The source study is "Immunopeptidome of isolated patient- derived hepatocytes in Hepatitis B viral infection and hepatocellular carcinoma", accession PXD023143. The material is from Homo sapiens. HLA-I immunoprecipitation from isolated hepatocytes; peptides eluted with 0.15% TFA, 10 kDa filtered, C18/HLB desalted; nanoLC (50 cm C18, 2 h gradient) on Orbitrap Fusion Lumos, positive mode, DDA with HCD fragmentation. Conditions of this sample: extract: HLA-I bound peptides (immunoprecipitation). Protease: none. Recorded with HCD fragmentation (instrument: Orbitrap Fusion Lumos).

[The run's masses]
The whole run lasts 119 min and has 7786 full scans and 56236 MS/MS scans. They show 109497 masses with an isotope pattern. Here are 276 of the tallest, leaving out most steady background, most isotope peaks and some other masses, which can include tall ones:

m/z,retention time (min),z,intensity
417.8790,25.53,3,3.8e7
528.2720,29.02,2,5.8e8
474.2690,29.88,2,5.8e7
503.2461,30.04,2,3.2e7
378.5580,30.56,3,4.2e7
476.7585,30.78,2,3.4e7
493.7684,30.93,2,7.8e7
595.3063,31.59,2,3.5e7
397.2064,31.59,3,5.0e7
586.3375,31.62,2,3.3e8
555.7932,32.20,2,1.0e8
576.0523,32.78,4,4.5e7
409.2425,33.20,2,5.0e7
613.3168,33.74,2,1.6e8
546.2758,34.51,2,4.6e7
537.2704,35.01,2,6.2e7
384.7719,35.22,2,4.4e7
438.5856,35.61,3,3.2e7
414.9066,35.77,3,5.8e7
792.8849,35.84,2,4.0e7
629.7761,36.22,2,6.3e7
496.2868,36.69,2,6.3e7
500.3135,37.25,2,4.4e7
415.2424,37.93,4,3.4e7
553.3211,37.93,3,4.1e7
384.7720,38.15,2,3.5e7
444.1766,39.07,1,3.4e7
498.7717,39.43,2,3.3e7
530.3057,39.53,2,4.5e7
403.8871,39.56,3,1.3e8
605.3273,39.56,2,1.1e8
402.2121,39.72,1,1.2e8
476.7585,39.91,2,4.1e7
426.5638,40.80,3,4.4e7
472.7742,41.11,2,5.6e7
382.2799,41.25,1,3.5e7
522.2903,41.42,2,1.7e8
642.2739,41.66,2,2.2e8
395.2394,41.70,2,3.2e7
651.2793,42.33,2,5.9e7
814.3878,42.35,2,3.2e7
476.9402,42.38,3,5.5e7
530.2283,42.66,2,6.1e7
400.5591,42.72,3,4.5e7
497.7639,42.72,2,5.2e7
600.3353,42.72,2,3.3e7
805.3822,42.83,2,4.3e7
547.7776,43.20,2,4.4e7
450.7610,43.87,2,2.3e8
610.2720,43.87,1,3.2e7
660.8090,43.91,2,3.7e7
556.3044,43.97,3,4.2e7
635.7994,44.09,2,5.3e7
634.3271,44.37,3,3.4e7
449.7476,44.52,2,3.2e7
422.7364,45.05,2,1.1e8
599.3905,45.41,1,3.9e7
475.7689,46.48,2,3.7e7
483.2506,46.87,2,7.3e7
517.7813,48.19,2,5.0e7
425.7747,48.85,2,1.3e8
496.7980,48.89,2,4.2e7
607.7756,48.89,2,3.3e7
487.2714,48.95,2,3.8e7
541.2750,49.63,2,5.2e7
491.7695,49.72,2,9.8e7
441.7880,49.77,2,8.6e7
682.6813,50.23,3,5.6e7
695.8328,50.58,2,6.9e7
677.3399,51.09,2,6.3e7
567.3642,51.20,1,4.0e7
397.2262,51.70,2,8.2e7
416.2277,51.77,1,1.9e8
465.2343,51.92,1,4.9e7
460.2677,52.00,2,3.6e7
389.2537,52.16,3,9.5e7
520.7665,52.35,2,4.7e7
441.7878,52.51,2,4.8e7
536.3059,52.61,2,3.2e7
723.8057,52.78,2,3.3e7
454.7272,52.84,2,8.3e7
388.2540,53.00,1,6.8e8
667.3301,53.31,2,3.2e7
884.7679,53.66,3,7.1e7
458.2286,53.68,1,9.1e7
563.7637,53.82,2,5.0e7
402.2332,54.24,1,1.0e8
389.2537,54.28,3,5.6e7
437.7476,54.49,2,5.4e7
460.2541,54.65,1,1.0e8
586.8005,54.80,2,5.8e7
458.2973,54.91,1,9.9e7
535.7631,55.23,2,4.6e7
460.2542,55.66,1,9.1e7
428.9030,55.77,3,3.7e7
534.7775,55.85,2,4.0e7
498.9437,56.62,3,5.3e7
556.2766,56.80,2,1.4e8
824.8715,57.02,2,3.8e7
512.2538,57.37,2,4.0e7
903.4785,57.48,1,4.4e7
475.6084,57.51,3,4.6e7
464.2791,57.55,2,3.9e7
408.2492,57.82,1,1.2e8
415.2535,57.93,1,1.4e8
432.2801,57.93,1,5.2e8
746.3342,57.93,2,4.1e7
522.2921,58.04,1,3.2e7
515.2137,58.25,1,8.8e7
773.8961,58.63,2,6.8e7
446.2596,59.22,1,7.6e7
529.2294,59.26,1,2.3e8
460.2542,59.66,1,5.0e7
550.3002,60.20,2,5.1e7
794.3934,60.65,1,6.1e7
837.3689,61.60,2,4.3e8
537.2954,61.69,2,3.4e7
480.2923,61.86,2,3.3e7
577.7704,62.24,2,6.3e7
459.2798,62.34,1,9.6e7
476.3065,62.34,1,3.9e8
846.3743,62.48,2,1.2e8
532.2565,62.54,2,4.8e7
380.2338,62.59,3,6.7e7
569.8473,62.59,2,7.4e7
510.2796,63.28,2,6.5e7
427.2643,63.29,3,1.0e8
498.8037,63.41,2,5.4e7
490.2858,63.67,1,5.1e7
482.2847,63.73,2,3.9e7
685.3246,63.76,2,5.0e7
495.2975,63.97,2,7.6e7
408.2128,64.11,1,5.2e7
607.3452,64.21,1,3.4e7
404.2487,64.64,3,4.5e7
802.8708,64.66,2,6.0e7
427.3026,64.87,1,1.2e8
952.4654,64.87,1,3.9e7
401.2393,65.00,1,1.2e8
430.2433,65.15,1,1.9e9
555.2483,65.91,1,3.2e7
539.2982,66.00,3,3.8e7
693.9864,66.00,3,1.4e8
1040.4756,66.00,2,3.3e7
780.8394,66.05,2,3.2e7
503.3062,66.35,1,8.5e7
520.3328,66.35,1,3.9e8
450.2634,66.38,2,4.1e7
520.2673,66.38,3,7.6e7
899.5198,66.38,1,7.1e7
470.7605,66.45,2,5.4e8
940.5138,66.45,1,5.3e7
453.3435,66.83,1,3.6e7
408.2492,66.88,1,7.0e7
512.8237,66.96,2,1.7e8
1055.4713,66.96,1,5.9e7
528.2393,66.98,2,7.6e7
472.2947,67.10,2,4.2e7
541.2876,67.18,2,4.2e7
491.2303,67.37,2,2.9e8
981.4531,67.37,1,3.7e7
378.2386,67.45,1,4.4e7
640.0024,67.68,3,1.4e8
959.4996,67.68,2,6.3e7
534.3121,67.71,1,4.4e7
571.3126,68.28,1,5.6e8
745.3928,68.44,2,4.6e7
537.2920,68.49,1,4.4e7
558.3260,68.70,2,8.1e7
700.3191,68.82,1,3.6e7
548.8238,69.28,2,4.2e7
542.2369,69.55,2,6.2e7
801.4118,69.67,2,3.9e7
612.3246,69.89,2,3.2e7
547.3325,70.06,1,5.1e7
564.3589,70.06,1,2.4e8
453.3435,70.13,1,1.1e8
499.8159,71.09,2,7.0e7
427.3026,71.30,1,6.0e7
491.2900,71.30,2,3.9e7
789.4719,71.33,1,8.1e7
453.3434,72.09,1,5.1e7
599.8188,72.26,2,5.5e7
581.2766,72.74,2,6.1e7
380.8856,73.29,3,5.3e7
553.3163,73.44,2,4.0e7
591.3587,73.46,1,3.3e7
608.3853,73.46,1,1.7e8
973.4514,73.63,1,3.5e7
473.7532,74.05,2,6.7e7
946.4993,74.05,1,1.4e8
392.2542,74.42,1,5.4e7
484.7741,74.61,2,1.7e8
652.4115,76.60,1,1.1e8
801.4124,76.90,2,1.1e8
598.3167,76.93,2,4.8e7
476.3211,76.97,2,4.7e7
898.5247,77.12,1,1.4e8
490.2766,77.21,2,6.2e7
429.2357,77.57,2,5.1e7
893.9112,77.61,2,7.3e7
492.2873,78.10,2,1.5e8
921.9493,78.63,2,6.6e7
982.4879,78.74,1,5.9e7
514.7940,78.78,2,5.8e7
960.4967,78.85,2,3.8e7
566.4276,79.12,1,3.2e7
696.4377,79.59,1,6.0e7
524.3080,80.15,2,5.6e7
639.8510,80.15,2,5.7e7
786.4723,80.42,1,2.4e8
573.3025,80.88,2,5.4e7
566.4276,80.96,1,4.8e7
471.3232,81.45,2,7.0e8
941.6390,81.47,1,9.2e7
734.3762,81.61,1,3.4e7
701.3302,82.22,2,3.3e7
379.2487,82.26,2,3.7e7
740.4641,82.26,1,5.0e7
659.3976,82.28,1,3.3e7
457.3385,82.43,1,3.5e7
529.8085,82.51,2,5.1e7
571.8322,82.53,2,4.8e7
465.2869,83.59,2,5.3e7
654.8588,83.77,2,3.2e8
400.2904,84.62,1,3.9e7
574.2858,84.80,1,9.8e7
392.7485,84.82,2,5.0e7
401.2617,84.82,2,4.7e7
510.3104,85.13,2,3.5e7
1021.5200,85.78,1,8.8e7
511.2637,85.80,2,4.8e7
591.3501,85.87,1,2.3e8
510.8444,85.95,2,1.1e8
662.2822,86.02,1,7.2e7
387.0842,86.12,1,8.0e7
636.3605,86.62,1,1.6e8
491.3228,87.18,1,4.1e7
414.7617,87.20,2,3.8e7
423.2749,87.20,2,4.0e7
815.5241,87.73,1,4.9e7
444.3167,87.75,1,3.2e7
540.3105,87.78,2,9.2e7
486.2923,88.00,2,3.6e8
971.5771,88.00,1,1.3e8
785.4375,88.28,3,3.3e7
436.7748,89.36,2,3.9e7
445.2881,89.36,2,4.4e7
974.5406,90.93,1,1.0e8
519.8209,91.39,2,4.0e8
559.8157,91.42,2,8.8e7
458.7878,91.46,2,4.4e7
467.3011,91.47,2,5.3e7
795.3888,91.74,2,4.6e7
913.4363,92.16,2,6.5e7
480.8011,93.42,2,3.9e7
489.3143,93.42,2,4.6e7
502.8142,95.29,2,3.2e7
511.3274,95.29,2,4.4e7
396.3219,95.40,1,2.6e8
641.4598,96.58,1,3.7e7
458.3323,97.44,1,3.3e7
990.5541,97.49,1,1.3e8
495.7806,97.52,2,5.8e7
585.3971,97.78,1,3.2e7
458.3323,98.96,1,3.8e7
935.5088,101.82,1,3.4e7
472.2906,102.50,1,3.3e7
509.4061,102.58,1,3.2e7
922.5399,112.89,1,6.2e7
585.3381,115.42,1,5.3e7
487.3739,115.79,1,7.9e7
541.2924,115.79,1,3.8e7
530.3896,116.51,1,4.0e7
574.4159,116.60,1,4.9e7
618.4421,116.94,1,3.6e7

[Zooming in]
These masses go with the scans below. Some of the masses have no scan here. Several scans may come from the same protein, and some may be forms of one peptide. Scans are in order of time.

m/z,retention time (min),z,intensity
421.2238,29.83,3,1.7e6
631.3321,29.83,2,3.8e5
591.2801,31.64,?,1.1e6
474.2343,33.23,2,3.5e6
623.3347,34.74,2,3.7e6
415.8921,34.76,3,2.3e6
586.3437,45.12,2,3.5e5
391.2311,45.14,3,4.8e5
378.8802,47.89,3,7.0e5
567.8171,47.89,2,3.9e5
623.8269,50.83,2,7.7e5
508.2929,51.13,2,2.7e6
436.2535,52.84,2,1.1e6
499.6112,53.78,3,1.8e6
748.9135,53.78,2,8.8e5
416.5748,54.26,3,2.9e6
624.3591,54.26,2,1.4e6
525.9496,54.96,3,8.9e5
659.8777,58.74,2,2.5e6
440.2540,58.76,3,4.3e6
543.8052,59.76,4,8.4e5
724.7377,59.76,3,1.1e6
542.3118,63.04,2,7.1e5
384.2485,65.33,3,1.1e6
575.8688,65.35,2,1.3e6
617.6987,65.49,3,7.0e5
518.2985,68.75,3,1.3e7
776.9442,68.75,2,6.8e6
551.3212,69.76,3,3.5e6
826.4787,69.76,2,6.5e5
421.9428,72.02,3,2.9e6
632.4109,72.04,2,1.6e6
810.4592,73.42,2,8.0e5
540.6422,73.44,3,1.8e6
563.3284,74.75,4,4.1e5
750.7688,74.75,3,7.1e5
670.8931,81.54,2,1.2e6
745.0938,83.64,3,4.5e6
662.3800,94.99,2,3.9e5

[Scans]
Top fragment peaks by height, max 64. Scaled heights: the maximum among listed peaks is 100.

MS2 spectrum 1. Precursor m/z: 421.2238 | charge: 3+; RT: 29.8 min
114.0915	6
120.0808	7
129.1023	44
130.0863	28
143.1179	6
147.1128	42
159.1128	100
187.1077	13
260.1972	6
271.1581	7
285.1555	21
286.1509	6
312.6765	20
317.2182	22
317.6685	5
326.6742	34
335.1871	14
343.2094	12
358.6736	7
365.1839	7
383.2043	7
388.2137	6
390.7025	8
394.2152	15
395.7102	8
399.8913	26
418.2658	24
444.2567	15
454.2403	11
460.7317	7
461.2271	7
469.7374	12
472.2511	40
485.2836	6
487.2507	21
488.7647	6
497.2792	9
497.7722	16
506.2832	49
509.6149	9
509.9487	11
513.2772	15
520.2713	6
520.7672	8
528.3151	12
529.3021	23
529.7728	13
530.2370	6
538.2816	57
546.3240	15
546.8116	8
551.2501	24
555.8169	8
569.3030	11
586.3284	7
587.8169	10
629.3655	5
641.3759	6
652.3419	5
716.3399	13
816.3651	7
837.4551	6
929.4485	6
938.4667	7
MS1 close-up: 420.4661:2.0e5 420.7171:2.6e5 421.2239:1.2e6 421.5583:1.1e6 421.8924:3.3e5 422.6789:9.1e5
Candidate: SVREPM(ox)QTGIK
ID confidence: 99%
Other possibilities: nothing close
From: ATP synthase F(1) complex subunit alpha, mitochondrial (ATP5F1A, P25705)
Peak identities:
ion	m/z
y_3 2+	159.1128
y_9 2+	538.2816
y_9-CH4SO 2+	506.2832
y_1-H2O	129.1023
y_1	147.1128
b_4	472.2511
y_1-NH3	130.0863
parent-CH4SO 3+	399.8913
y_4	418.2658
y_5-NH3	529.3021
y_3	317.2182
b_5 2+	285.1555
y_5	546.3240
a_4	444.2567
b_6	716.3399
y_9-NH3 2+	529.7728
b_2	187.1077
b_3	343.2094
y_5-H2O	528.3151
b_5	569.3030
b_4-H2O	454.2403
y_10 2+	587.8169
y_10-CH4SO 2+	555.8169
y_7 2+	395.7102
REP internal	383.2043
b_9-CH4SO	938.4667
b_6 2+	358.6736
y_2	260.1972
REPM(ox) internal	530.2370
RE internal	286.1509
b_6-CH4SO	652.3419
y_6-CH4SO	629.3655

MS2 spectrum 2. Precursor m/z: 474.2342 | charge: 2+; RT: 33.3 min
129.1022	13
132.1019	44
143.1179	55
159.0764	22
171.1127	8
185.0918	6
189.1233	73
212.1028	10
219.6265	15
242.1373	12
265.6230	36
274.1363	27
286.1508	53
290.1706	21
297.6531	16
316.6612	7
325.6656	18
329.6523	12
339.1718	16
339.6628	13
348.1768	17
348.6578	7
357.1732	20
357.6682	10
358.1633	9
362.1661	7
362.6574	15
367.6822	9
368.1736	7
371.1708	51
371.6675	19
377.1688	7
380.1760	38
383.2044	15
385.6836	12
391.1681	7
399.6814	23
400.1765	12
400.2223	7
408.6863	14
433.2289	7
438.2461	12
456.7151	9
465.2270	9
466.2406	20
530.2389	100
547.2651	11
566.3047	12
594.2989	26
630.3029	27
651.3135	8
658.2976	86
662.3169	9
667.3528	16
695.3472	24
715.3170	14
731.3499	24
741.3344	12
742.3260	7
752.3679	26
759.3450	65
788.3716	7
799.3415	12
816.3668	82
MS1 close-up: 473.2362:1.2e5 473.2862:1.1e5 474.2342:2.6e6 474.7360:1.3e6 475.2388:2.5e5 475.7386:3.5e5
Candidate: REPM(ox)QTGI
ID confidence: 99%
Other possibilities: nothing close
From: ATP synthase F(1) complex subunit alpha, mitochondrial (ATP5F1A, P25705)
Peak identities:
ion	m/z
b_4	530.2389
b_5	658.2976
b_7	816.3668
y_2	189.1233
b_6	759.3450
b_2	286.1508
b_6-H2O 2+	371.1708
y_1	132.1019
b_6 2+	380.1760
b_4 2+	265.6230
a_5	630.3029
b_7-CH4SO	752.3679
b_5-CH4SO	594.2989
a_6	731.3499
b_6-CH4SO	695.3472
b_7-H2O 2+	399.6814
TG internal	159.0764
y_3	290.1706
b_4-CH4SO	466.2406
b_3	383.2044
b_7 2+	408.6863
b_5 2+	329.6523
b_7-NH3	799.3415
b_6-H2O	741.3344
b_7-NH3 2+	400.1765
parent-H2O 2+	465.2270
y_6	662.3169
y_2-H2O	171.1127
a_7	788.3716
y_4-H2O	400.2223

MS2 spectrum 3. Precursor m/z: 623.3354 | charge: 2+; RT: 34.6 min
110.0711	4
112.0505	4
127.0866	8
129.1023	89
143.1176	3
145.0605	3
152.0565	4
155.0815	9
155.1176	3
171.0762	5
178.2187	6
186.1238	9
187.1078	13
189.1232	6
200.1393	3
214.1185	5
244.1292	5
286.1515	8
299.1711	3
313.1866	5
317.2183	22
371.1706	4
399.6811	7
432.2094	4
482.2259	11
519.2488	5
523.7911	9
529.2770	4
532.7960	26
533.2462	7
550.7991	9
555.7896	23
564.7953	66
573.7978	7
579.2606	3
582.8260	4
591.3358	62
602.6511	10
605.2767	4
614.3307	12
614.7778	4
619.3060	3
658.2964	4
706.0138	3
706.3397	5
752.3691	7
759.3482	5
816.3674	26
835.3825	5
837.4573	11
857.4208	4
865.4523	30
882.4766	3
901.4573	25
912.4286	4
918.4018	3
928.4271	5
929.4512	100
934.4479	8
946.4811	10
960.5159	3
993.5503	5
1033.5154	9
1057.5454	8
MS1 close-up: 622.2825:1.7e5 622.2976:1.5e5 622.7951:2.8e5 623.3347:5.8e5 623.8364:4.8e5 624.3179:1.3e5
Compared with scan 2, the neutral mass is about 298.20 Da heavier. The peaks in common include that scan's b_2, b_5, b_6 and b_7. Moved by the same mass, divided by the ion's charge: that scan's b_6 2+ to 529.2770 (b_9 2+ here), y_6 to 960.5159 (y_9 here).
Candidate: REPM(ox)QTGIKAV
ID confidence: 99%
Other possibilities: nothing close
From: ATP synthase F(1) complex subunit alpha, mitochondrial (ATP5F1A, P25705)
Peak identities:
ion	m/z
b_8	929.4512
b_10 2+	564.7953
parent-CH4SO 2+	591.3358
b_8-CH4SO	865.4523
b_7	816.3674
a_8	901.4573
b_10-H2O 2+	555.7896
y_3	317.2183
parent-H2O 2+	614.3307
b_2	286.1515
b_9	1057.5454
b_7-H2O 2+	399.6811
b_7-CH4SO	752.3691
y_2	189.1232
b_6	759.3482
b_9-CH4SO	993.5503
b_8-NH3	912.4286
b_9 2+	529.2770
b_5	658.2964
b_6-H2O 2+	371.1706
y_9	960.5159

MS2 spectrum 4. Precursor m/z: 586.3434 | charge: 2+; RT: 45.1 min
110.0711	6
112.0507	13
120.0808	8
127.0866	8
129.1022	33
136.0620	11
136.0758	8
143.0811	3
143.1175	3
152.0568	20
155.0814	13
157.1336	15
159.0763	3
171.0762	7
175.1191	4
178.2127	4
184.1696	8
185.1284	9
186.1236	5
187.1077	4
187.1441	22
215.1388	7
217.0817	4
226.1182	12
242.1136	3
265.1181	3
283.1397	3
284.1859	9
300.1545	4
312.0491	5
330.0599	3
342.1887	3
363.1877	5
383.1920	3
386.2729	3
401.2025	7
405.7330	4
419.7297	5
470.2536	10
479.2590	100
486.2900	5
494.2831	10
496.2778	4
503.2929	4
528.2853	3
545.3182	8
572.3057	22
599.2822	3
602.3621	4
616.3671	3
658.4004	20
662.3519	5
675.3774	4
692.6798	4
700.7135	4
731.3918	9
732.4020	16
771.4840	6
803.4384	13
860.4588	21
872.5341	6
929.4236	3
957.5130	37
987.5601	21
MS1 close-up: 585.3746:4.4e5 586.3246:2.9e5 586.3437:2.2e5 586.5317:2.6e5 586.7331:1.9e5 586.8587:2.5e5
Candidate: AIDTIINQKR
ID confidence: 98%
Other possibilities: nothing close
From: ATP synthase F(1) complex subunit alpha, mitochondrial (ATP5F1A, P25705)
Peak identities:
ion	m/z
y_8	987.5601
y_5	658.4004
a_2	157.1336
y_8 2+	494.2831
b_2	185.1284
y_4	545.3182
b_4	401.2025
y_6	771.4840
y_7	872.5341
b_5-H2O	496.2778
b_3	300.1545
y_1	175.1191
b_4-H2O	383.1920
y_4-NH3	528.2853

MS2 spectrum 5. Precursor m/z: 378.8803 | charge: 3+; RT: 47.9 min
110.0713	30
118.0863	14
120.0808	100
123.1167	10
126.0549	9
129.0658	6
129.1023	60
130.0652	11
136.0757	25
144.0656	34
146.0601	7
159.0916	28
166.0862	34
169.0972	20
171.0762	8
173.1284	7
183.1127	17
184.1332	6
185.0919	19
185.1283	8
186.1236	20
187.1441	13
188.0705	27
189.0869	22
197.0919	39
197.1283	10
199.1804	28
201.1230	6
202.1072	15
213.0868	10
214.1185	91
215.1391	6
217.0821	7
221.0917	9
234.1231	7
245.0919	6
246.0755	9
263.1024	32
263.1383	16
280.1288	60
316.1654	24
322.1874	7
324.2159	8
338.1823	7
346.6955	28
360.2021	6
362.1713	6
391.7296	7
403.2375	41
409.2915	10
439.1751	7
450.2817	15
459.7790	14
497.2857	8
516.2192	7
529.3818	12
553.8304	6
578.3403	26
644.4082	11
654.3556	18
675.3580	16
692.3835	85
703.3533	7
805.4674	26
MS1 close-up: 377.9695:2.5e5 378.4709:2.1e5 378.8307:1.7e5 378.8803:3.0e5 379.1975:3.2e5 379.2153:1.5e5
Candidate: DTIINQKRF
ID confidence: 99%
Other possibilities: nothing close
From: ATP synthase F(1) complex subunit alpha, mitochondrial (ATP5F1A, P25705)
Peak identities:
ion	m/z
immonium F	120.0808
y_5	692.3835
y_6 2+	403.2375
y_1	166.0862
y_5 2+	346.6955
y_6	805.4674
y_4	578.3403
a_2	189.0869
y_5-NH3	675.3580
y_3	450.2817
y_7 2+	459.7790
y_2	322.1874
b_2	217.0821
y_5-NH3 2+	338.1823

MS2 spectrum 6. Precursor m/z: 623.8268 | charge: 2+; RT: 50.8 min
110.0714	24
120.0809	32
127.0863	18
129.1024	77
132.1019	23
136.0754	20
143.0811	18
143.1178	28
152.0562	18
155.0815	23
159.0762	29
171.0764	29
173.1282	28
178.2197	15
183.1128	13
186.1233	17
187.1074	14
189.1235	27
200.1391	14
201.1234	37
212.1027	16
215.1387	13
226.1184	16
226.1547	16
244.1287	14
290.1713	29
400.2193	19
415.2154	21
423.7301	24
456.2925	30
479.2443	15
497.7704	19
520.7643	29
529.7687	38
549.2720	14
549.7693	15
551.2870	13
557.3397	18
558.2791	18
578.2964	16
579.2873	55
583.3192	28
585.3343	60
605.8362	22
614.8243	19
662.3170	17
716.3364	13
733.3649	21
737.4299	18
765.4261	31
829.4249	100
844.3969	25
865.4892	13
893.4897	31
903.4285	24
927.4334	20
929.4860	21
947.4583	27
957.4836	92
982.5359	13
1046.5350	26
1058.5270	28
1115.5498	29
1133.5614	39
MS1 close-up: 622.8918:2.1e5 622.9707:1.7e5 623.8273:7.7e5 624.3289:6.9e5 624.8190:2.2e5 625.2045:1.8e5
Against scan 2, the neutral mass is about 299.19 Da heavier. The peaks in common include that scan's y_1, y_2, y_3 and y_6. Shifted by that mass, divided by the ion's charge: that scan's b_2 to 585.3343 (b_5 here), b_4 to 829.4249 (b_7 here), b_4 2+ to 415.2154 (b_7 2+ here), b_5 to 957.4836 (b_8 here), b_5 2+ to 479.2443 (b_8 2+ here).
Candidate: ISVREPM(ox)QTGI
ID confidence: 99%
Other possibilities: nothing close
From: ATP synthase F(1) complex subunit alpha, mitochondrial (ATP5F1A, P25705)
Peak identities:
ion	m/z
b_7	829.4249
b_8	957.4836
b_5	585.3343
y_10	1133.5614
b_9 2+	529.7687
b_2	201.1234
b_7-CH4SO	765.4261
b_8-CH4SO	893.4897
b_4	456.2925
b_10	1115.5498
b_9-H2O 2+	520.7643
TG internal	159.0762
y_3	290.1713
a_2	173.1282
b_9	1058.5270
y_2	189.1235
y_8	947.4583
y_9	1046.5350
y_1	132.1019
a_8	929.4860
b_7 2+	415.2154
parent-H2O 2+	614.8243
y_4-H2O	400.2193
a_5	557.3397
b_10 2+	558.2791
y_6	662.3170
b_10-NH3 2+	549.7693
b_8 2+	479.2443
b_10-H2O 2+	549.2720
SV internal	187.1074
b_2-H2O	183.1128
y_9-CH4SO	982.5359

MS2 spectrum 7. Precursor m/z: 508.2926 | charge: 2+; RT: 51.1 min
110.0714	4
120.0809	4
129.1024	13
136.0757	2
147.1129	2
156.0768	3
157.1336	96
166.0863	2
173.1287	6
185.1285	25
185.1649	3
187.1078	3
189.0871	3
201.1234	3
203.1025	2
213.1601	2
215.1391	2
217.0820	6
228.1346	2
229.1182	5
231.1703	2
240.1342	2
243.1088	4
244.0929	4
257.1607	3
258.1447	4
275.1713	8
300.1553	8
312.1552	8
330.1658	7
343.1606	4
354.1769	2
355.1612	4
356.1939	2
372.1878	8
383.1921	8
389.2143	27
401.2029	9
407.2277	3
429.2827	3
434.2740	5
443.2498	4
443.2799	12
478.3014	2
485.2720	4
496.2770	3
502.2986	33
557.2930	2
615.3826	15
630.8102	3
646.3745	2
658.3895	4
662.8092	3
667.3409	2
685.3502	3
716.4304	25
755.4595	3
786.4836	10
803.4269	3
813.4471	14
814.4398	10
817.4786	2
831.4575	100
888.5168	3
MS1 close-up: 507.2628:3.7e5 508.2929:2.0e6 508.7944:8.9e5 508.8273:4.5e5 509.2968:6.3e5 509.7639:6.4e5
Compared with scan 4, this peptide measures about 156.10 Da lighter. The peaks in common include that scan's b_2, b_3 and b_4. Moved by the same mass: that scan's y_4 to 389.2143 (y_3 here), y_5 to 502.2986 (y_4 here), y_6 to 615.3826 (y_5 here), y_7 to 716.4304 (y_6 here), y_8 to 831.4575 (y_7 here).
Candidate: AIDTIINQK
ID confidence: 99%
Other possibilities: nothing close
From: ATP synthase F(1) complex subunit alpha, mitochondrial (ATP5F1A, P25705)
Peak identities:
ion	m/z
y_7	831.4575
a_2	157.1336
y_4	502.2986
y_3	389.2143
y_6	716.4304
b_2	185.1285
y_5	615.3826
y_7-H2O	813.4471
y_1-H2O	129.1024
b_4	401.2029
y_3-NH3	372.1878
IDT-H2O internal	312.1552
b_4-H2O	383.1921
b_3	300.1553
y_2	275.1713
IDT internal	330.1658
DT internal	217.0820
ID internal	229.1182
IDTI internal	443.2498
y_4-NH3	485.2720
y_2-NH3	258.1447
NQ internal	243.1088
b_5-H2O	496.2770
y_2-H2O	257.1607
ID-CO internal	201.1234
DT-CO internal	189.0871
y_7-H2O 2+	407.2277
y_1	147.1129
TI internal	215.1391
INQ internal	356.1939
IN internal	228.1346

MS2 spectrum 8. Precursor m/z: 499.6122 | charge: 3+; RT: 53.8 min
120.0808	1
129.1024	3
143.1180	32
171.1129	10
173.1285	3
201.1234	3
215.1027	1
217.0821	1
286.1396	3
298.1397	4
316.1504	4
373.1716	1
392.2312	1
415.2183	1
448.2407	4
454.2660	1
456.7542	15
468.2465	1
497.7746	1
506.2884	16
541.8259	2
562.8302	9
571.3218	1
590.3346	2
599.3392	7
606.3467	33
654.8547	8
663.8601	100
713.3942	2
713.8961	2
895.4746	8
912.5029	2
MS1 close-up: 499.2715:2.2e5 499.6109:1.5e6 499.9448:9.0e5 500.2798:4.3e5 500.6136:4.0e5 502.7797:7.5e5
Candidate: AVDSLVPIGRGQRE
ID confidence: 90%
Other possibilities: nothing close
From: ATP synthase F(1) complex subunit alpha, mitochondrial (ATP5F1A, P25705)
Peak identities:
ion	m/z
y_12 2+	663.8601
y_11 2+	606.3467
a_2	143.1180
y_9 2+	506.2884
y_8 2+	456.7542
b_2	171.1129
y_10 2+	562.8302
y_12-H2O 2+	654.8547
y_8-NH3	895.4746
DSL-H2O internal	298.1397
y_8-NH3 2+	448.2407
DSL internal	316.1504
SL-CO internal	173.1285
b_3	286.1396
SL internal	201.1234
y_8	912.5029
y_13 2+ M+1	713.8961
y_13 2+	713.3942
VD internal	215.1027
VDSL internal	415.2183
b_5-H2O	468.2465
y_9-NH3 2+	497.7746
b_4	373.1716

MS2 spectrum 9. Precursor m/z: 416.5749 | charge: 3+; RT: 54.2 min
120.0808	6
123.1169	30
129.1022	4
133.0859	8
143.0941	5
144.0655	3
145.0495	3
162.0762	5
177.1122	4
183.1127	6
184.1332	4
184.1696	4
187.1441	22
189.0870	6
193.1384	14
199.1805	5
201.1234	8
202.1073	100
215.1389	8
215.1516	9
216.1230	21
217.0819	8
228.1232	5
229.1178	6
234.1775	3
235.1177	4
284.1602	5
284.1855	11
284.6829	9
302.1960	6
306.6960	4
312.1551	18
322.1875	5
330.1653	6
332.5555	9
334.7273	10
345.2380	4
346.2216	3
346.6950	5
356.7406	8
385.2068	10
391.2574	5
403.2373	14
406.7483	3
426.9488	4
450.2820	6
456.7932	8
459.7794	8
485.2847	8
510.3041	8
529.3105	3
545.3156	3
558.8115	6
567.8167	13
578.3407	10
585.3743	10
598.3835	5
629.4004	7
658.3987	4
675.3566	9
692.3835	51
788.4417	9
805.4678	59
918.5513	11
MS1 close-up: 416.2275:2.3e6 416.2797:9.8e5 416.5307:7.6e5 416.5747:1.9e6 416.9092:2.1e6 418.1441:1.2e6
Against scan 5, the neutral mass is about 113.08 Da heavier. Shared peaks include that scan's y_2, y_3, y_4, y_5, y_5 2+, y_6, y_6 2+ and y_7 2+. Shifted by that mass: that scan's b_2 to 330.1653 (b_3 here).
Candidate: IDTIINQKRF
ID confidence: 99%
Other possibilities: nothing close
From: ATP synthase F(1) complex subunit alpha, mitochondrial (ATP5F1A, P25705)
Peak identities:
ion	m/z
y_6	805.4678
y_5	692.3835
b_3-H2O	312.1551
y_6 2+	403.2373
y_9 2+	567.8167
y_7	918.5513
y_4	578.3407
y_5-NH3	675.3566
y_6-NH3	788.4417
y_7 2+	459.7794
a_2	201.1234
y_8 2+	510.3041
b_2	229.1178
y_3	450.2820
b_3	330.1653
immonium F	120.0808
y_9-H2O 2+	558.8115
y_5 2+	346.6950
y_2	322.1875

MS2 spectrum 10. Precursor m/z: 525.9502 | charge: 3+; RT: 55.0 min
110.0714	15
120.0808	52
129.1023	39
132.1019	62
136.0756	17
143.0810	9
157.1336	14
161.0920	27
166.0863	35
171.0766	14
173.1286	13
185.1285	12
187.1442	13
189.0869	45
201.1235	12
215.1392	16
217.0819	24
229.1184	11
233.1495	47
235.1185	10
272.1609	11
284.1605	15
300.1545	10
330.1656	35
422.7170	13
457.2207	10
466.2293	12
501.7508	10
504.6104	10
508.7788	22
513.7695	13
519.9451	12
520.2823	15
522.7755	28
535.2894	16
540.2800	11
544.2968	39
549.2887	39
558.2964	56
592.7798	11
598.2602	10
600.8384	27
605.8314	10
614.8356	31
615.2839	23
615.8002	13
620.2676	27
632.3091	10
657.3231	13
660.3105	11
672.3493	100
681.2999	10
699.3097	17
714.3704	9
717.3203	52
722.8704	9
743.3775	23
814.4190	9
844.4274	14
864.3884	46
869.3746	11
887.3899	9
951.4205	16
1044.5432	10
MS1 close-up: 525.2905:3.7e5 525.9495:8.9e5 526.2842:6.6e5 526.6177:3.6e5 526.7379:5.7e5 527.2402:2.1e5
Candidate: GDRQTGKTSIAIDTI
ID confidence: 99%
Other possibilities: nothing close
From: ATP synthase F(1) complex subunit alpha, mitochondrial (ATP5F1A, P25705)
Peak identities:
ion	m/z
b_13 2+	672.3493
y_1	132.1019
b_11 2+	558.2964
y_2	233.1495
TS internal	189.0869
b_11-H2O 2+	549.2887
y_3-H2O	330.1656
b_12 2+	614.8356
b_10 2+	522.7755
TS-CO internal	161.0920
DT internal	217.0819
b_7	743.3775
b_6	615.2839
y_2-H2O	215.1392
parent-H2O 3+ M+1	520.2823
b_8	844.4274
IA-CO internal	157.1336
TS-H2O internal	171.0766
b_10-H2O 2+	513.7695
SI-CO internal	173.1286
b_8 2+	422.7170
parent-H2O 3+	519.9451
IA internal	185.1285
SI internal	201.1235
b_9 2+	466.2293
ID internal	229.1184
SIA internal	272.1609
b_6-NH3	598.2602
b_12-H2O 2+	605.8314
AID internal	300.1545
b_10	1044.5432
b_14 2+	722.8704

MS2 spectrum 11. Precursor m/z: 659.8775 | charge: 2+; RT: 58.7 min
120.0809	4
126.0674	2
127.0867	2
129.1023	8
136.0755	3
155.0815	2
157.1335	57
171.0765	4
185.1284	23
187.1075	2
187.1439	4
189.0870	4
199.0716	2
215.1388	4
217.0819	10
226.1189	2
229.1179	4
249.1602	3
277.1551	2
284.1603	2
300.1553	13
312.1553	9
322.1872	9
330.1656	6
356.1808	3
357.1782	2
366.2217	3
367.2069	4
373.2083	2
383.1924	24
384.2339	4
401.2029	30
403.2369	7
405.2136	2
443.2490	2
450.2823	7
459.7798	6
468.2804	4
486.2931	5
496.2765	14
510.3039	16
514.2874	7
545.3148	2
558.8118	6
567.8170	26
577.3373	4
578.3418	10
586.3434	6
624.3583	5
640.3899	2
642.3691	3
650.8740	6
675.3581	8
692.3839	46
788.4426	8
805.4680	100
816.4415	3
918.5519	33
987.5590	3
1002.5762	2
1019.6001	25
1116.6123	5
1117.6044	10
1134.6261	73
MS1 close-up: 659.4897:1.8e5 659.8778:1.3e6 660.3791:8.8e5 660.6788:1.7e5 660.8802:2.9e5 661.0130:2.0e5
Against scan 9, this peptide measures about 71.04 Da heavier. The peaks in common include scan 9's y_4, y_5, y_6, y_6 2+, y_7, y_7 2+, y_8 2+ and y_9 2+. Moved by the same mass: that scan's b_2 to 300.1553 (b_3 here), b_3 to 401.2029 (b_4 here).
Candidate: AIDTIINQKRF
ID confidence: 99%
Other possibilities: nothing close
From: ATP synthase F(1) complex subunit alpha, mitochondrial (ATP5F1A, P25705)
Peak identities:
ion	m/z
y_6	805.4680
y_9	1134.6261
a_2	157.1335
y_5	692.3839
y_7	918.5519
b_4	401.2029
y_9 2+	567.8170
y_8	1019.6001
b_4-H2O	383.1924
b_2	185.1284
y_8 2+	510.3039
b_5-H2O	496.2765
b_3	300.1553
DT internal	217.0819
y_9-NH3	1117.6044
y_4	578.3418
IDT-H2O internal	312.1553
y_2	322.1872
y_6-NH3	788.4426
y_5-NH3	675.3581
b_5	514.2874
y_3	450.2823
y_6 2+	403.2369
y_9-H2O 2+	558.8118
y_7 2+	459.7798
IDT internal	330.1656
parent-H2O 2+	650.8740
y_10 2+	624.3583
y_9-H2O	1116.6123
a_5	486.2931
TI-CO internal	187.1439
b_10 2+	577.3373
immonium F	120.0809
DT-CO internal	189.0870
ID internal	229.1179
TI internal	215.1388
IDTI internal	443.2490
a_4	373.2083
y_8-NH3	1002.5762
DT-H2O internal	199.0716

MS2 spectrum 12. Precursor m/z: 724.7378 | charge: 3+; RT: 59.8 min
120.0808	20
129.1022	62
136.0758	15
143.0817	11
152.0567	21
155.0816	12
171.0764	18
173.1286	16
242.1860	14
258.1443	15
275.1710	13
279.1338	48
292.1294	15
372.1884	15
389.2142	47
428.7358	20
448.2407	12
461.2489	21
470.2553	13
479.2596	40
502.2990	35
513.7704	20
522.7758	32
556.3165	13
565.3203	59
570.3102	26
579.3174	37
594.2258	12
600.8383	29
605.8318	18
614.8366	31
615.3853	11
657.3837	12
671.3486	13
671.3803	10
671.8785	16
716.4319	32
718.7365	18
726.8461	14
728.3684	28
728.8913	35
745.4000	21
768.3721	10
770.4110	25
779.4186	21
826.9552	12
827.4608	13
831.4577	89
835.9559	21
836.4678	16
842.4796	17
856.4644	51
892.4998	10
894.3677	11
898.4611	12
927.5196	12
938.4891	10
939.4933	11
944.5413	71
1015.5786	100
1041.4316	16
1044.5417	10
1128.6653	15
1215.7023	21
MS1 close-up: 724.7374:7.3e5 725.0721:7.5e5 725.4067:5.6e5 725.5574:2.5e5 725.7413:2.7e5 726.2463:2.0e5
Relative to scan 7, the neutral mass is about 1156.62 Da heavier. The peaks in common include that scan's y_2, y_3, y_4, y_5, y_6 and y_7.
Candidate: IGDRQTGKTSIAIDTIINQK
ID confidence: 99%
Other possibilities: nothing close
From: ATP synthase F(1) complex subunit alpha, mitochondrial (ATP5F1A, P25705)
Peak identities:
ion	m/z
y_9	1015.5786
y_7	831.4577
y_8	944.5413
y_1-H2O	129.1022
b_8	856.4644
y_3	389.2142
b_9 2+	479.2596
b_11 2+	579.3174
y_4	502.2990
b_14 2+	728.8913
b_10 2+	522.7758
y_6	716.4319
b_12 2+	614.8366
b_7	728.3684
b_15-H2O 2+	770.4110
y_11	1215.7023
b_16 2+	835.9559
b_15 2+	779.4186
b_10-H2O 2+	513.7704
b_8 2+	428.7358
parent-H2O 3+	718.7365
b_12-H2O 2+	605.8318
b_13 2+ M+1	671.8785
y_3-NH3	372.1884
a_3	258.1443
y_10	1128.6653
b_16-H2O 2+ M+1	827.4608
y_10-NH3 2+	556.3165
b_9-H2O 2+	470.2553
b_6	671.3486
y_2	275.1710
y_8-NH3	927.5196
b_16-H2O 2+	826.9552
b_9-H2O	939.4933
y_5	615.3853
b_13 2+	671.3803
b_10	1044.5417
b_17 2+	892.4998

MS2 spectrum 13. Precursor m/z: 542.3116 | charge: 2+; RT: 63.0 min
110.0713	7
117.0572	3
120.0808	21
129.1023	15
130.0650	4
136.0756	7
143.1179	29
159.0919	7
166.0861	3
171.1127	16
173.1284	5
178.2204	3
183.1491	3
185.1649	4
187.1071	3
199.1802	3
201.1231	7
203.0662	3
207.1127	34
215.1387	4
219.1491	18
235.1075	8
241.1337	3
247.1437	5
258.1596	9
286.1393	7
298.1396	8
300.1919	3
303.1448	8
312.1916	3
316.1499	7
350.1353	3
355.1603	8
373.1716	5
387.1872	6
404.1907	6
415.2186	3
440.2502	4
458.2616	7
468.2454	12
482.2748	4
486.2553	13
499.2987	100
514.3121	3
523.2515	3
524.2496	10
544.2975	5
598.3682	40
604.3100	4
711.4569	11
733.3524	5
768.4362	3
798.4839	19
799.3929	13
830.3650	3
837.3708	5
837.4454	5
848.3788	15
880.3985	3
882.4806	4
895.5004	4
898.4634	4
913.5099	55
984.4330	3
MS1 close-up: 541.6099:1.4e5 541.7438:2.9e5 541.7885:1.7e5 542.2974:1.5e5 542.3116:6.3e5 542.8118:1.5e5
Relative to scan 8, this peptide measures about 413.21 Da lighter. Recurring here: scan 8's b_2, b_3 and b_4. Moved by the same mass: scan 8's y_8 to 499.2987 (y_5 here).
Candidate: AVDSLVPIGRG
ID confidence: 99%
Other possibilities: nothing close
From: ATP synthase F(1) complex subunit alpha, mitochondrial (ATP5F1A, P25705)
Peak identities:
ion	m/z
y_5	499.2987
y_9	913.5099
y_6	598.3682
a_2	143.1179
y_8	798.4839
b_2	171.1127
b_5	486.2553
b_5-H2O	468.2454
y_7	711.4569
b_4-H2O	355.1603
DSL-H2O internal	298.1396
a_5	458.2616
b_3	286.1393
DSL internal	316.1499
SL internal	201.1231
b_4	373.1716
SL-CO internal	173.1284
y_5-NH3	482.2748
y_9-H2O	895.5004
DS internal	203.0662
VDSL internal	415.2186
SLV internal	300.1919
Likely co-fragmented peptide: SFDETVTHF, 2+, precursor 541.74. Ions: y_1 166.0861, b_2 235.1075, y_2 303.1448, b_3 350.1353, y_3 404.1907, y_5 604.3100, y_6 733.3524, y_7 848.3788

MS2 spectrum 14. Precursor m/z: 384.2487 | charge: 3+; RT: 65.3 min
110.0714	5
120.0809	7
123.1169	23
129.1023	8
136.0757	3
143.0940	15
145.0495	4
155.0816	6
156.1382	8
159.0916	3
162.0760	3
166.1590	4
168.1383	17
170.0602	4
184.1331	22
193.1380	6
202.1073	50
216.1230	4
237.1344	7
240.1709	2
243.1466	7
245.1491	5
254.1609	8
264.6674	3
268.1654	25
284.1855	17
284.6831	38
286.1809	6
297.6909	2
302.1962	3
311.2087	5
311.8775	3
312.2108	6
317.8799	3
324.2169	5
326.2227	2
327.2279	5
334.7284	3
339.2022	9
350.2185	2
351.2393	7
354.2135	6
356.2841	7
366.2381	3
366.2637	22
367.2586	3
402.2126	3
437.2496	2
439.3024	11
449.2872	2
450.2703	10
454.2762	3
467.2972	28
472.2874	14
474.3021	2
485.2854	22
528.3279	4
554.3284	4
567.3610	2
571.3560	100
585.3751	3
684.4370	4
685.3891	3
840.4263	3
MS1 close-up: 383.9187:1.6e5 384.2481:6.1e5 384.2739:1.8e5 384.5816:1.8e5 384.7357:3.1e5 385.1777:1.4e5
Candidate: KAPGIIPRISV
ID confidence: 90%
Other possibilities: nothing close
From: ATP synthase F(1) complex subunit alpha, mitochondrial (ATP5F1A, P25705)
Peak identities:
ion	m/z
y_5	571.3560
b_5	467.2972
PGI internal	268.1654
a_5	439.3024
b_5-NH3	450.2703
APGI internal	339.2022
b_4	354.2135
y_5 2+	286.1809
y_6	684.4370
y_5-NH3	554.3284
PRIS internal	454.2762
y_4	474.3021
b_5-H2O	449.2872

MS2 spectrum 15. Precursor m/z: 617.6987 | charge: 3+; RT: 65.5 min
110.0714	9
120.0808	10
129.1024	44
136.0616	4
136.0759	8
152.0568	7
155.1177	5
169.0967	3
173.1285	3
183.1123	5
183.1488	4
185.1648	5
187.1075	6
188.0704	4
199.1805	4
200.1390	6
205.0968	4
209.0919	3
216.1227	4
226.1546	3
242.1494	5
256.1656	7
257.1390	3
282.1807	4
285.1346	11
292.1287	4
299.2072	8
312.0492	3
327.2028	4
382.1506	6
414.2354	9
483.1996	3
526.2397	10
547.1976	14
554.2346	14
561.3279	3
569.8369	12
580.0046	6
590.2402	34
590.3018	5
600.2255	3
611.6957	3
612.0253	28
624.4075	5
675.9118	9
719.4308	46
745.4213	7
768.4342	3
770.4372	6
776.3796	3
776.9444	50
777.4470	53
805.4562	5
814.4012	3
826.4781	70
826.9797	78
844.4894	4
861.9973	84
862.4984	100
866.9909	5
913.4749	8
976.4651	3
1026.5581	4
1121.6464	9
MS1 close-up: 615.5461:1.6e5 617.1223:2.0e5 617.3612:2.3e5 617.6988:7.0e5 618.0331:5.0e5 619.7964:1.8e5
Candidate: KAVDSLVPIGRGQRELI
ID confidence: 90%
Other possibilities: nothing close
From: ATP synthase F(1) complex subunit alpha, mitochondrial (ATP5F1A, P25705)
Peak identities:
ion	m/z
y_16 2+ M+1	862.4984
y_16 2+	861.9973
y_15 2+ M+1	826.9797
y_15 2+	826.4781
y_14 2+ M+1	777.4470
y_14 2+	776.9444
y_13 2+	719.4308
parent-NH3 3+	612.0253
y_10 2+	569.8369
b_4	414.2354
y_12 2+	675.9118
y_10-NH3	1121.6464
b_3	299.2072
b_2	200.1390
b_2-NH3	183.1123
b_3-NH3	282.1807
parent-H2O 3+	611.6957
y_10-NH3 2+	561.3279
y_14-NH3 2+	768.4342

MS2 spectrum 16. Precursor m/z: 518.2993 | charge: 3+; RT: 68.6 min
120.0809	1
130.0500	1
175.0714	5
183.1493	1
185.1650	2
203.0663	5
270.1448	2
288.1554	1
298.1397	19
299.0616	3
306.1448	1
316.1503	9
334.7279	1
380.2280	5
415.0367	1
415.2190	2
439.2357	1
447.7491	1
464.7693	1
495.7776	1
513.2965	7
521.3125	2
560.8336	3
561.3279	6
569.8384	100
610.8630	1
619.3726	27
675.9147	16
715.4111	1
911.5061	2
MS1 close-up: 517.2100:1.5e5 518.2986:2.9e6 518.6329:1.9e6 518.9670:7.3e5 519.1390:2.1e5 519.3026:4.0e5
Candidate: DSLVPIGRGQRELI
ID confidence: 90%
Other possibilities: nothing close
From: ATP synthase F(1) complex subunit alpha, mitochondrial (ATP5F1A, P25705)
Peak identities:
ion	m/z
y_10 2+	569.8384
y_11 2+	619.3726
b_3-H2O	298.1397
y_12 2+	675.9147
b_3	316.1503
y_10-NH3 2+	561.3279
a_2	175.0714
b_2	203.0663
y_10-H2O 2+	560.8336
y_9 2+	521.3125
b_4	415.2190
y_8-NH3	911.5061
y_8 2+	464.7693
a_3	288.1554
y_6	715.4111
y_11-NH3 2+	610.8630

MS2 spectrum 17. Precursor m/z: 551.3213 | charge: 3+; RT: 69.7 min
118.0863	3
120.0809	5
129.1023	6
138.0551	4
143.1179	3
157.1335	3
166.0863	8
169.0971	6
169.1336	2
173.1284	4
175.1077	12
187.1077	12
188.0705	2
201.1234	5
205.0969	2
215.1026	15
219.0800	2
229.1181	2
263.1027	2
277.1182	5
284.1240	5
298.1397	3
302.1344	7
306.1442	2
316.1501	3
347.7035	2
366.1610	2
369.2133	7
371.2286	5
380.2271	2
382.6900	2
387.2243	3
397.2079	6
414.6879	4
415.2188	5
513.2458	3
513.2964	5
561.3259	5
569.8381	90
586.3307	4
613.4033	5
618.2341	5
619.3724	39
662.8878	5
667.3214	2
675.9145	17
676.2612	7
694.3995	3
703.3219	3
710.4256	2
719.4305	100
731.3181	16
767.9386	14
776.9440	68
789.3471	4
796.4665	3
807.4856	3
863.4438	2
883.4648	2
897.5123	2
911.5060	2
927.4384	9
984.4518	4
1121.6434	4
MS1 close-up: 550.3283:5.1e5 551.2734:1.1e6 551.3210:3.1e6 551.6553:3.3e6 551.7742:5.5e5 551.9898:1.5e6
Against scan 16, this peptide measures about 99.07 Da heavier. Shared peaks include that scan's y_10 2+, y_11 2+ and y_12 2+. Shifted by that mass: scan 16's b_2 to 302.1344 (b_3 here), b_3 to 415.2188 (b_4 here).
Candidate: VDSLVPIGRGQRELI
ID confidence: 90%
Other possibilities: nothing close
From: ATP synthase F(1) complex subunit alpha, mitochondrial (ATP5F1A, P25705)
Peak identities:
ion	m/z
y_13 2+	719.4305
y_10 2+	569.8381
y_14 2+	776.9440
y_11 2+	619.3724
y_12 2+	675.9145
b_2	215.1026
y_14-H2O 2+	767.9386
a_2	187.1077
b_3	302.1344
b_4-H2O	397.2079
y_10-NH3 2+	561.3259
SL internal	201.1234
b_3-H2O	284.1240
b_4	415.2188
y_10-NH3	1121.6434
SL-CO internal	173.1284
DSL-H2O internal	298.1397
DSL internal	316.1501
a_4	387.2243
y_13-H2O 2+	710.4256
y_8-NH3	911.5060
Likely co-fragmented peptide: AM(ox)FDHIPVGV, 2+, precursor 551.27. Ions: y_1 118.0863, y_2 175.1077, b_2 219.0800, y_4 371.2286, b_5 618.2341, b_6 731.3181, y_8 883.4648, b_8 927.4384

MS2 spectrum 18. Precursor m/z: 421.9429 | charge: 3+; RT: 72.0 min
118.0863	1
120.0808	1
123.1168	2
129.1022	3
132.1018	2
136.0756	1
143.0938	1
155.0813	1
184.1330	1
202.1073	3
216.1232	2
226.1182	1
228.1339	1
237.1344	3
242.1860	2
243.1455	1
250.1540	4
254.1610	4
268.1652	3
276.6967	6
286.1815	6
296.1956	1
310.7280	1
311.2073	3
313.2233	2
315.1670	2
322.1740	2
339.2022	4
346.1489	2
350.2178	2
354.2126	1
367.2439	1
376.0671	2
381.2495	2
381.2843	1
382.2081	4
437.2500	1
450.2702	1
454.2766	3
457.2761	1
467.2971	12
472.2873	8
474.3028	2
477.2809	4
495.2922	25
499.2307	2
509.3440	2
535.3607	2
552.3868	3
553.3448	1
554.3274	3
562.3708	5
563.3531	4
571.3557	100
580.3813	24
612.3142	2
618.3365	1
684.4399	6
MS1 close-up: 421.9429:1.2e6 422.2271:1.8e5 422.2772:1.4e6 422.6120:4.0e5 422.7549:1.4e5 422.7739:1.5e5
Against scan 14, the neutral mass is about 113.08 Da heavier. The peaks in common include scan 14's y_4, y_5, y_5 2+ and y_6. Moved by the same mass: scan 14's b_4 to 467.2971 (b_5 here), b_5 to 580.3813 (b_6 here).
Candidate: LKAPGIIPRISV
ID confidence: 99%
Other possibilities: nothing close
From: ATP synthase F(1) complex subunit alpha, mitochondrial (ATP5F1A, P25705)
Peak identities:
ion	m/z
y_5	571.3557
b_6	580.3813
b_5	467.2971
y_6	684.4399
y_5 2+	286.1815
b_6-H2O	562.3708
PR internal	254.1610
b_6-NH3	563.3531
APGI internal	339.2022
PGI internal	268.1652
a_6	552.3868
PRIS internal	454.2766
y_5-NH3	554.3274
b_3	313.2233
b_2	242.1860
y_4	474.3028
PGII internal	381.2495
KAPG internal	354.2126
PG internal	155.0813
y_5-H2O	553.3448
b_5-NH3	450.2702
y_4-NH3	457.2761
APG internal	226.1182
IPR internal	367.2439
b_3-NH3	296.1956
y_1	118.0863

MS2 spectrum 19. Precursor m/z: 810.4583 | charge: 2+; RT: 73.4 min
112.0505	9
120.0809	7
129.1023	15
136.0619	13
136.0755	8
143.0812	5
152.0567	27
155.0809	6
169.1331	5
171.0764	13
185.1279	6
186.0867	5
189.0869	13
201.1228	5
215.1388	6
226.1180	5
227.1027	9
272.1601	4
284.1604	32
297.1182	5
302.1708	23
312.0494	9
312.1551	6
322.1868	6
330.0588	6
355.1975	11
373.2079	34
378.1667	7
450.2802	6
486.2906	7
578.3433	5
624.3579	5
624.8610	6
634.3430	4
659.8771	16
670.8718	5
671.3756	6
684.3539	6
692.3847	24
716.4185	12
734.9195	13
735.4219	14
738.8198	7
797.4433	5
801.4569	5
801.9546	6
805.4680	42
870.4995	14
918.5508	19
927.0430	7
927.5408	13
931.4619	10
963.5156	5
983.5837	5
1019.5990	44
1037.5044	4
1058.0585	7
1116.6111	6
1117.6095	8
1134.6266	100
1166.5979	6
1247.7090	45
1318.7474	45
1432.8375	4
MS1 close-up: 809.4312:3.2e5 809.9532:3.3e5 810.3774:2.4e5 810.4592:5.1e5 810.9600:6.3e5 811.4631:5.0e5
Against scan 11, the neutral mass is about 301.16 Da heavier. Shared peaks include that scan's y_3, y_4, y_5, y_6, y_7, y_8, y_9 and y_10 2+. Shifted by that mass: that scan's b_2 to 486.2906 (b_5 here).
Candidate: TSIAIDTIINQKRF
ID confidence: 99%
Other possibilities: nothing close
From: ATP synthase F(1) complex subunit alpha, mitochondrial (ATP5F1A, P25705)
Peak identities:
ion	m/z
y_9	1134.6266
y_11	1318.7474
y_10	1247.7090
y_8	1019.5990
y_6	805.4680
b_4	373.2079
b_3-H2O	284.1604
y_5	692.3847
b_3	302.1708
y_7	918.5508
y_11 2+	659.8771
b_2	189.0869
b_2-H2O	171.0764
y_12 2+	716.4185
b_4-H2O	355.1975
y_9-NH3	1117.6095
b_5	486.2906
immonium F	120.0809
TI internal	215.1388
y_2	322.1868
y_3	450.2802
IA internal	185.1279
parent-H2O 2+ M+1	801.9546
y_9-H2O	1116.6111
y_10 2+ M+1	624.8610
b_7-H2O	684.3539
parent-H2O 2+	801.4569
SI internal	201.1228
y_10 2+	624.3579
y_4	578.3433
b_8-H2O	797.4433
SIA internal	272.1601

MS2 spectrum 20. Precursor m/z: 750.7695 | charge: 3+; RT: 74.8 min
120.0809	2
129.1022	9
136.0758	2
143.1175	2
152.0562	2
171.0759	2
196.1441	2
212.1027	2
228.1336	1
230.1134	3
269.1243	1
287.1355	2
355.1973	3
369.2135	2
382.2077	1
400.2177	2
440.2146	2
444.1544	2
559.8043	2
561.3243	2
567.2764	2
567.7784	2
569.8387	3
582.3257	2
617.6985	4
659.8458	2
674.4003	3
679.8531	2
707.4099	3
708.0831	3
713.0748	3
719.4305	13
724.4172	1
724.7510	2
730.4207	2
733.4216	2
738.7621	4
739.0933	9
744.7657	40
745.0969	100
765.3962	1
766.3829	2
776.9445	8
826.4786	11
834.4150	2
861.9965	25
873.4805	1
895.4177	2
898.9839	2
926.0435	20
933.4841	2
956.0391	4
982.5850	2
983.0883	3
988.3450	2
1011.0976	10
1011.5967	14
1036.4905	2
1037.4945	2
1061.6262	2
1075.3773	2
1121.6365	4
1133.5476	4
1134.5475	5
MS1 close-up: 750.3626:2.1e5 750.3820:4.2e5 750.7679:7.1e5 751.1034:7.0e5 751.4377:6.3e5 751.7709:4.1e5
Compared with scan 15, this peptide measures about 399.21 Da heavier. The peaks in common include that scan's y_10 2+, y_13 2+, y_14 2+, y_15 2+ and y_16 2+.
Candidate: QTGIKAVDSLVPIGRGQRELI
ID confidence: 90%
Other possibilities: nothing close
From: ATP synthase F(1) complex subunit alpha, mitochondrial (ATP5F1A, P25705)
Peak identities:
ion	m/z
parent-NH3 3+	745.0969
parent-H2O 3+	744.7657
y_16 2+	861.9965
y_17 2+	926.0435
y_19 2+ M+1	1011.5967
y_13 2+	719.4305
y_15 2+	826.4786
y_19 2+	1011.0976
y_14 2+	776.9445
y_10-NH3	1121.6365
y_20 3+	708.0831
y_10 2+	569.8387
b_2	230.1134
y_19 3+	674.4003
y_18 2+ M+1	983.0883
y_20 2+	1061.6262
b_6-NH3	582.3257
b_4	400.2177
y_10-NH3 2+	561.3243
b_3	287.1355
b_2-H2O	212.1027
y_18 2+	982.5850
b_4-H2O	382.2077
b_3-H2O	269.1243

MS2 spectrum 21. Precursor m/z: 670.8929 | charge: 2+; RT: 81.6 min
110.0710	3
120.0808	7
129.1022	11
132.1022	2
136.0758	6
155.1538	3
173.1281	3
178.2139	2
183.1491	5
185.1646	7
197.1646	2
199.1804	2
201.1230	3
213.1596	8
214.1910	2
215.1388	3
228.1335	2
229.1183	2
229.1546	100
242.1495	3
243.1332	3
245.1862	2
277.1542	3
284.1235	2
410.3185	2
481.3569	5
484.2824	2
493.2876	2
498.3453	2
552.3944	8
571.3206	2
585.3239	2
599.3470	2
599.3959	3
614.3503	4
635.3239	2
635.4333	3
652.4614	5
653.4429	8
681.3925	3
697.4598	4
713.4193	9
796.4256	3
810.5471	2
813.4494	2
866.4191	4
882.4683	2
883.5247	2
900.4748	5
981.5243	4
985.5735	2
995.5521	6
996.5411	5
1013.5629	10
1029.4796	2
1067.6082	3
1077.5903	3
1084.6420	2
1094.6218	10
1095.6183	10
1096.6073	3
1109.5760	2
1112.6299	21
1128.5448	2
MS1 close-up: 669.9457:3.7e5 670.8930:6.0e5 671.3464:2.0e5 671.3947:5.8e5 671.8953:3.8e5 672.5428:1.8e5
Candidate: QTGIKAVDSLVPI
ID confidence: 99%
Other possibilities: nothing close
From: ATP synthase F(1) complex subunit alpha, mitochondrial (ATP5F1A, P25705)
Peak identities:
ion	m/z
y_2	229.1546
b_11	1112.6299
b_11-NH3	1095.6183
b_11-H2O	1094.6218
b_10	1013.5629
LV internal	213.1596
LV-CO internal	185.1646
b_10-H2O	995.5521
b_10-NH3	996.5411
b_9	900.4748
b_8-NH3	796.4256
SL-CO internal	173.1281
SL internal	201.1230
b_7-NH3	681.3925
a_10	985.5735
b_9-H2O	882.4683
b_8	813.4494
b_6	599.3470
y_1	132.1022
a_11	1084.6420

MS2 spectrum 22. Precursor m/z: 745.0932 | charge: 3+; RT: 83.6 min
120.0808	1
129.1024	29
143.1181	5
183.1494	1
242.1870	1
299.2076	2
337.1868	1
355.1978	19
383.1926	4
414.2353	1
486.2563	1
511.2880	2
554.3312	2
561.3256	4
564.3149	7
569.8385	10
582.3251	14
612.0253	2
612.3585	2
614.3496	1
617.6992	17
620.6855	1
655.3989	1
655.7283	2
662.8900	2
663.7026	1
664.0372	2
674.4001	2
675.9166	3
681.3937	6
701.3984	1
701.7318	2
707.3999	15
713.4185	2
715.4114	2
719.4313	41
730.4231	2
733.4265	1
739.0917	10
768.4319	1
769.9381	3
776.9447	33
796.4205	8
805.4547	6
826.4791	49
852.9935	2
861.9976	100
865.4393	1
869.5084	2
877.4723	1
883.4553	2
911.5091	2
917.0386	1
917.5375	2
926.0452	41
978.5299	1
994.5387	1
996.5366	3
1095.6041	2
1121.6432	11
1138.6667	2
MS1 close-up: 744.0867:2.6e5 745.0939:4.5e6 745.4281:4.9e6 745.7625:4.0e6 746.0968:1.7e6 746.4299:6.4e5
Relative to scan 20, the neutral mass is about 17.03 Da lighter. Recurring here: scan 20's y_10 2+, y_13 2+, y_14 2+, y_15 2+, y_16 2+, y_17 2+ and y_19 3+. Moved by the same mass: scan 20's b_4 to 383.1926.
Candidate: (pyro)-QTGIKAVDSLVPIGRGQRELI
ID confidence: 90%
Other possibilities: nothing close
From: ATP synthase F(1) complex subunit alpha, mitochondrial (ATP5F1A, P25705)
Peak identities:
ion	m/z
y_16 2+	861.9976
y_15 2+	826.4791
y_17 2+	926.0452
y_13 2+	719.4313
y_14 2+	776.9447
a_4	355.1978
b_6	582.3251
y_10-NH3	1121.6432
y_10 2+	569.8385
parent-H2O 3+	739.0917
b_8	796.4205
b_6-H2O	564.3149
b_7	681.3937
y_10-NH3 2+	561.3256
b_4	383.1926
b_10	996.5366
y_12 2+	675.9166
y_10	1138.6667
b_9	883.4553
b_11	1095.6041
a_6	554.3312
y_17-NH3 2+	917.5375
b_5	511.2880
y_19 3+	674.4001
y_8-NH3	911.5091
GIK internal	299.2076
y_16-H2O 2+	852.9935
y_6	715.4114
IK internal	242.1870
KAVD internal	414.2353
b_10-H2O	978.5299
y_14-NH3 2+	768.4319
y_17-H2O 2+	917.0386
b_9-H2O	865.4393

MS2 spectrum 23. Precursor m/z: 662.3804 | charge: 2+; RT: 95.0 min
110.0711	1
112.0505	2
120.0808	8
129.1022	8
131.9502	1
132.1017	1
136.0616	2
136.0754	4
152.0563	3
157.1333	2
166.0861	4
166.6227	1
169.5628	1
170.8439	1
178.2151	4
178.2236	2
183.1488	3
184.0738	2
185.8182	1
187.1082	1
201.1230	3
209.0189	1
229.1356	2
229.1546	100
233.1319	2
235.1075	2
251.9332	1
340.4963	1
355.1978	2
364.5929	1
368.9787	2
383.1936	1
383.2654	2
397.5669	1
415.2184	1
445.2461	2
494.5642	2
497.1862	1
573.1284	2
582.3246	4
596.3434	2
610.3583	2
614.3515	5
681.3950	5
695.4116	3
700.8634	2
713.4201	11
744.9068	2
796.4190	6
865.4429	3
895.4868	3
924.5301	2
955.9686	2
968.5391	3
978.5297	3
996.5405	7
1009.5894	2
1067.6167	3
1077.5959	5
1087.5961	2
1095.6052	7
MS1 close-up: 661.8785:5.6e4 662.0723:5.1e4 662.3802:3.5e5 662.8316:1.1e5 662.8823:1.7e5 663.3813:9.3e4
Against scan 21, the neutral mass is about 17.03 Da lighter. Recurring here: that scan's y_1 and y_2. Moved by the same mass: scan 21's b_6 to 582.3246, b_8 to 796.4190, b_10 to 996.5405, b_11 to 1095.6052.
Candidate: (pyro)-QTGIKAVDSLVPI
ID confidence: 99%
Other possibilities: nothing close
From: ATP synthase F(1) complex subunit alpha, mitochondrial (ATP5F1A, P25705)
Peak identities:
ion	m/z
y_2	229.1546
b_11	1095.6052
b_10	996.5405
b_8	796.4190
b_7	681.3950
b_11-H2O	1077.5959
b_6	582.3246
a_11	1067.6167
b_9-H2O	865.4429
SL internal	201.1230
b_10-H2O	978.5297
a_10	968.5391
a_4	355.1978
y_9-NH3	924.5301
b_4	383.1936
y_1	132.1017
VDSL internal	415.2184

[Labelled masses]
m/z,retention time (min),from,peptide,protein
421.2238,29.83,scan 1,SVREPM(ox)QTGIK,ATP5F1A
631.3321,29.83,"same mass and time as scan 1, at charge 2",SVREPM(ox)QTGIK,ATP5F1A
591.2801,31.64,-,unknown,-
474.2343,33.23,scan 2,REPM(ox)QTGI,ATP5F1A
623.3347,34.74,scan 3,REPM(ox)QTGIKAV,ATP5F1A
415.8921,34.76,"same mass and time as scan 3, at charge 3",REPM(ox)QTGIKAV,ATP5F1A
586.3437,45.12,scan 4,AIDTIINQKR,ATP5F1A
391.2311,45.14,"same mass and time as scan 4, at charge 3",AIDTIINQKR,ATP5F1A
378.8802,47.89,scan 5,DTIINQKRF,ATP5F1A
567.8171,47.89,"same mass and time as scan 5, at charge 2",DTIINQKRF,ATP5F1A
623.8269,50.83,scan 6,ISVREPM(ox)QTGI,ATP5F1A
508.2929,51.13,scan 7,AIDTIINQK,ATP5F1A
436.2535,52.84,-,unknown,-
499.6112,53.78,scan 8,AVDSLVPIGRGQRE,ATP5F1A
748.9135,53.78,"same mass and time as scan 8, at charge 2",AVDSLVPIGRGQRE,ATP5F1A
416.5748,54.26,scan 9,IDTIINQKRF,ATP5F1A
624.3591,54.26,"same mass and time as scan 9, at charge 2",IDTIINQKRF,ATP5F1A
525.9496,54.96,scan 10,GDRQTGKTSIAIDTI,ATP5F1A
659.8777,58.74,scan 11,AIDTIINQKRF,ATP5F1A
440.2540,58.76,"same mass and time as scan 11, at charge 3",AIDTIINQKRF,ATP5F1A
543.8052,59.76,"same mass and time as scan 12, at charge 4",IGDRQTGKTSIAIDTIINQK,ATP5F1A
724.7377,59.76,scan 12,IGDRQTGKTSIAIDTIINQK,ATP5F1A
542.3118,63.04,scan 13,AVDSLVPIGRG,ATP5F1A
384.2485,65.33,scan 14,KAPGIIPRISV,ATP5F1A
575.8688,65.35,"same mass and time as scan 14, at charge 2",KAPGIIPRISV,ATP5F1A
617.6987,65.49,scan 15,KAVDSLVPIGRGQRELI,ATP5F1A
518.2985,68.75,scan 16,DSLVPIGRGQRELI,ATP5F1A
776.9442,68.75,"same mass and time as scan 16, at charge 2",DSLVPIGRGQRELI,ATP5F1A
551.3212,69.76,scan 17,VDSLVPIGRGQRELI,ATP5F1A
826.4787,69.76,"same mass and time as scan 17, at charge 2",VDSLVPIGRGQRELI,ATP5F1A
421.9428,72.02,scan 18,LKAPGIIPRISV,ATP5F1A
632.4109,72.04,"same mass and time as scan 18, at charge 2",LKAPGIIPRISV,ATP5F1A
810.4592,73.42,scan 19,TSIAIDTIINQKRF,ATP5F1A
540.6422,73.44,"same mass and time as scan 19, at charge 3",TSIAIDTIINQKRF,ATP5F1A
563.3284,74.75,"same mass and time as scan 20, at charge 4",QTGIKAVDSLVPIGRGQRELI,ATP5F1A
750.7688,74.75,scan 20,QTGIKAVDSLVPIGRGQRELI,ATP5F1A
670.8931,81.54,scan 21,QTGIKAVDSLVPI,ATP5F1A
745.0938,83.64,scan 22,(pyro)-QTGIKAVDSLVPIGRGQRELI,ATP5F1A
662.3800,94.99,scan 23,(pyro)-QTGIKAVDSLVPI,ATP5F1A

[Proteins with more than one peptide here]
- Scans 1, 2, 3, 4, 5, 6, 7, 8, 9, 10, 11, 12, 13, 14, 15, 16, 17, 18, 19, 20, 21, 22 and 23: 21 peptides of ATP synthase F(1) complex subunit alpha, mitochondrial (ATP5F1A, P25705). These scans cover residues 174-232 of its 553 residues.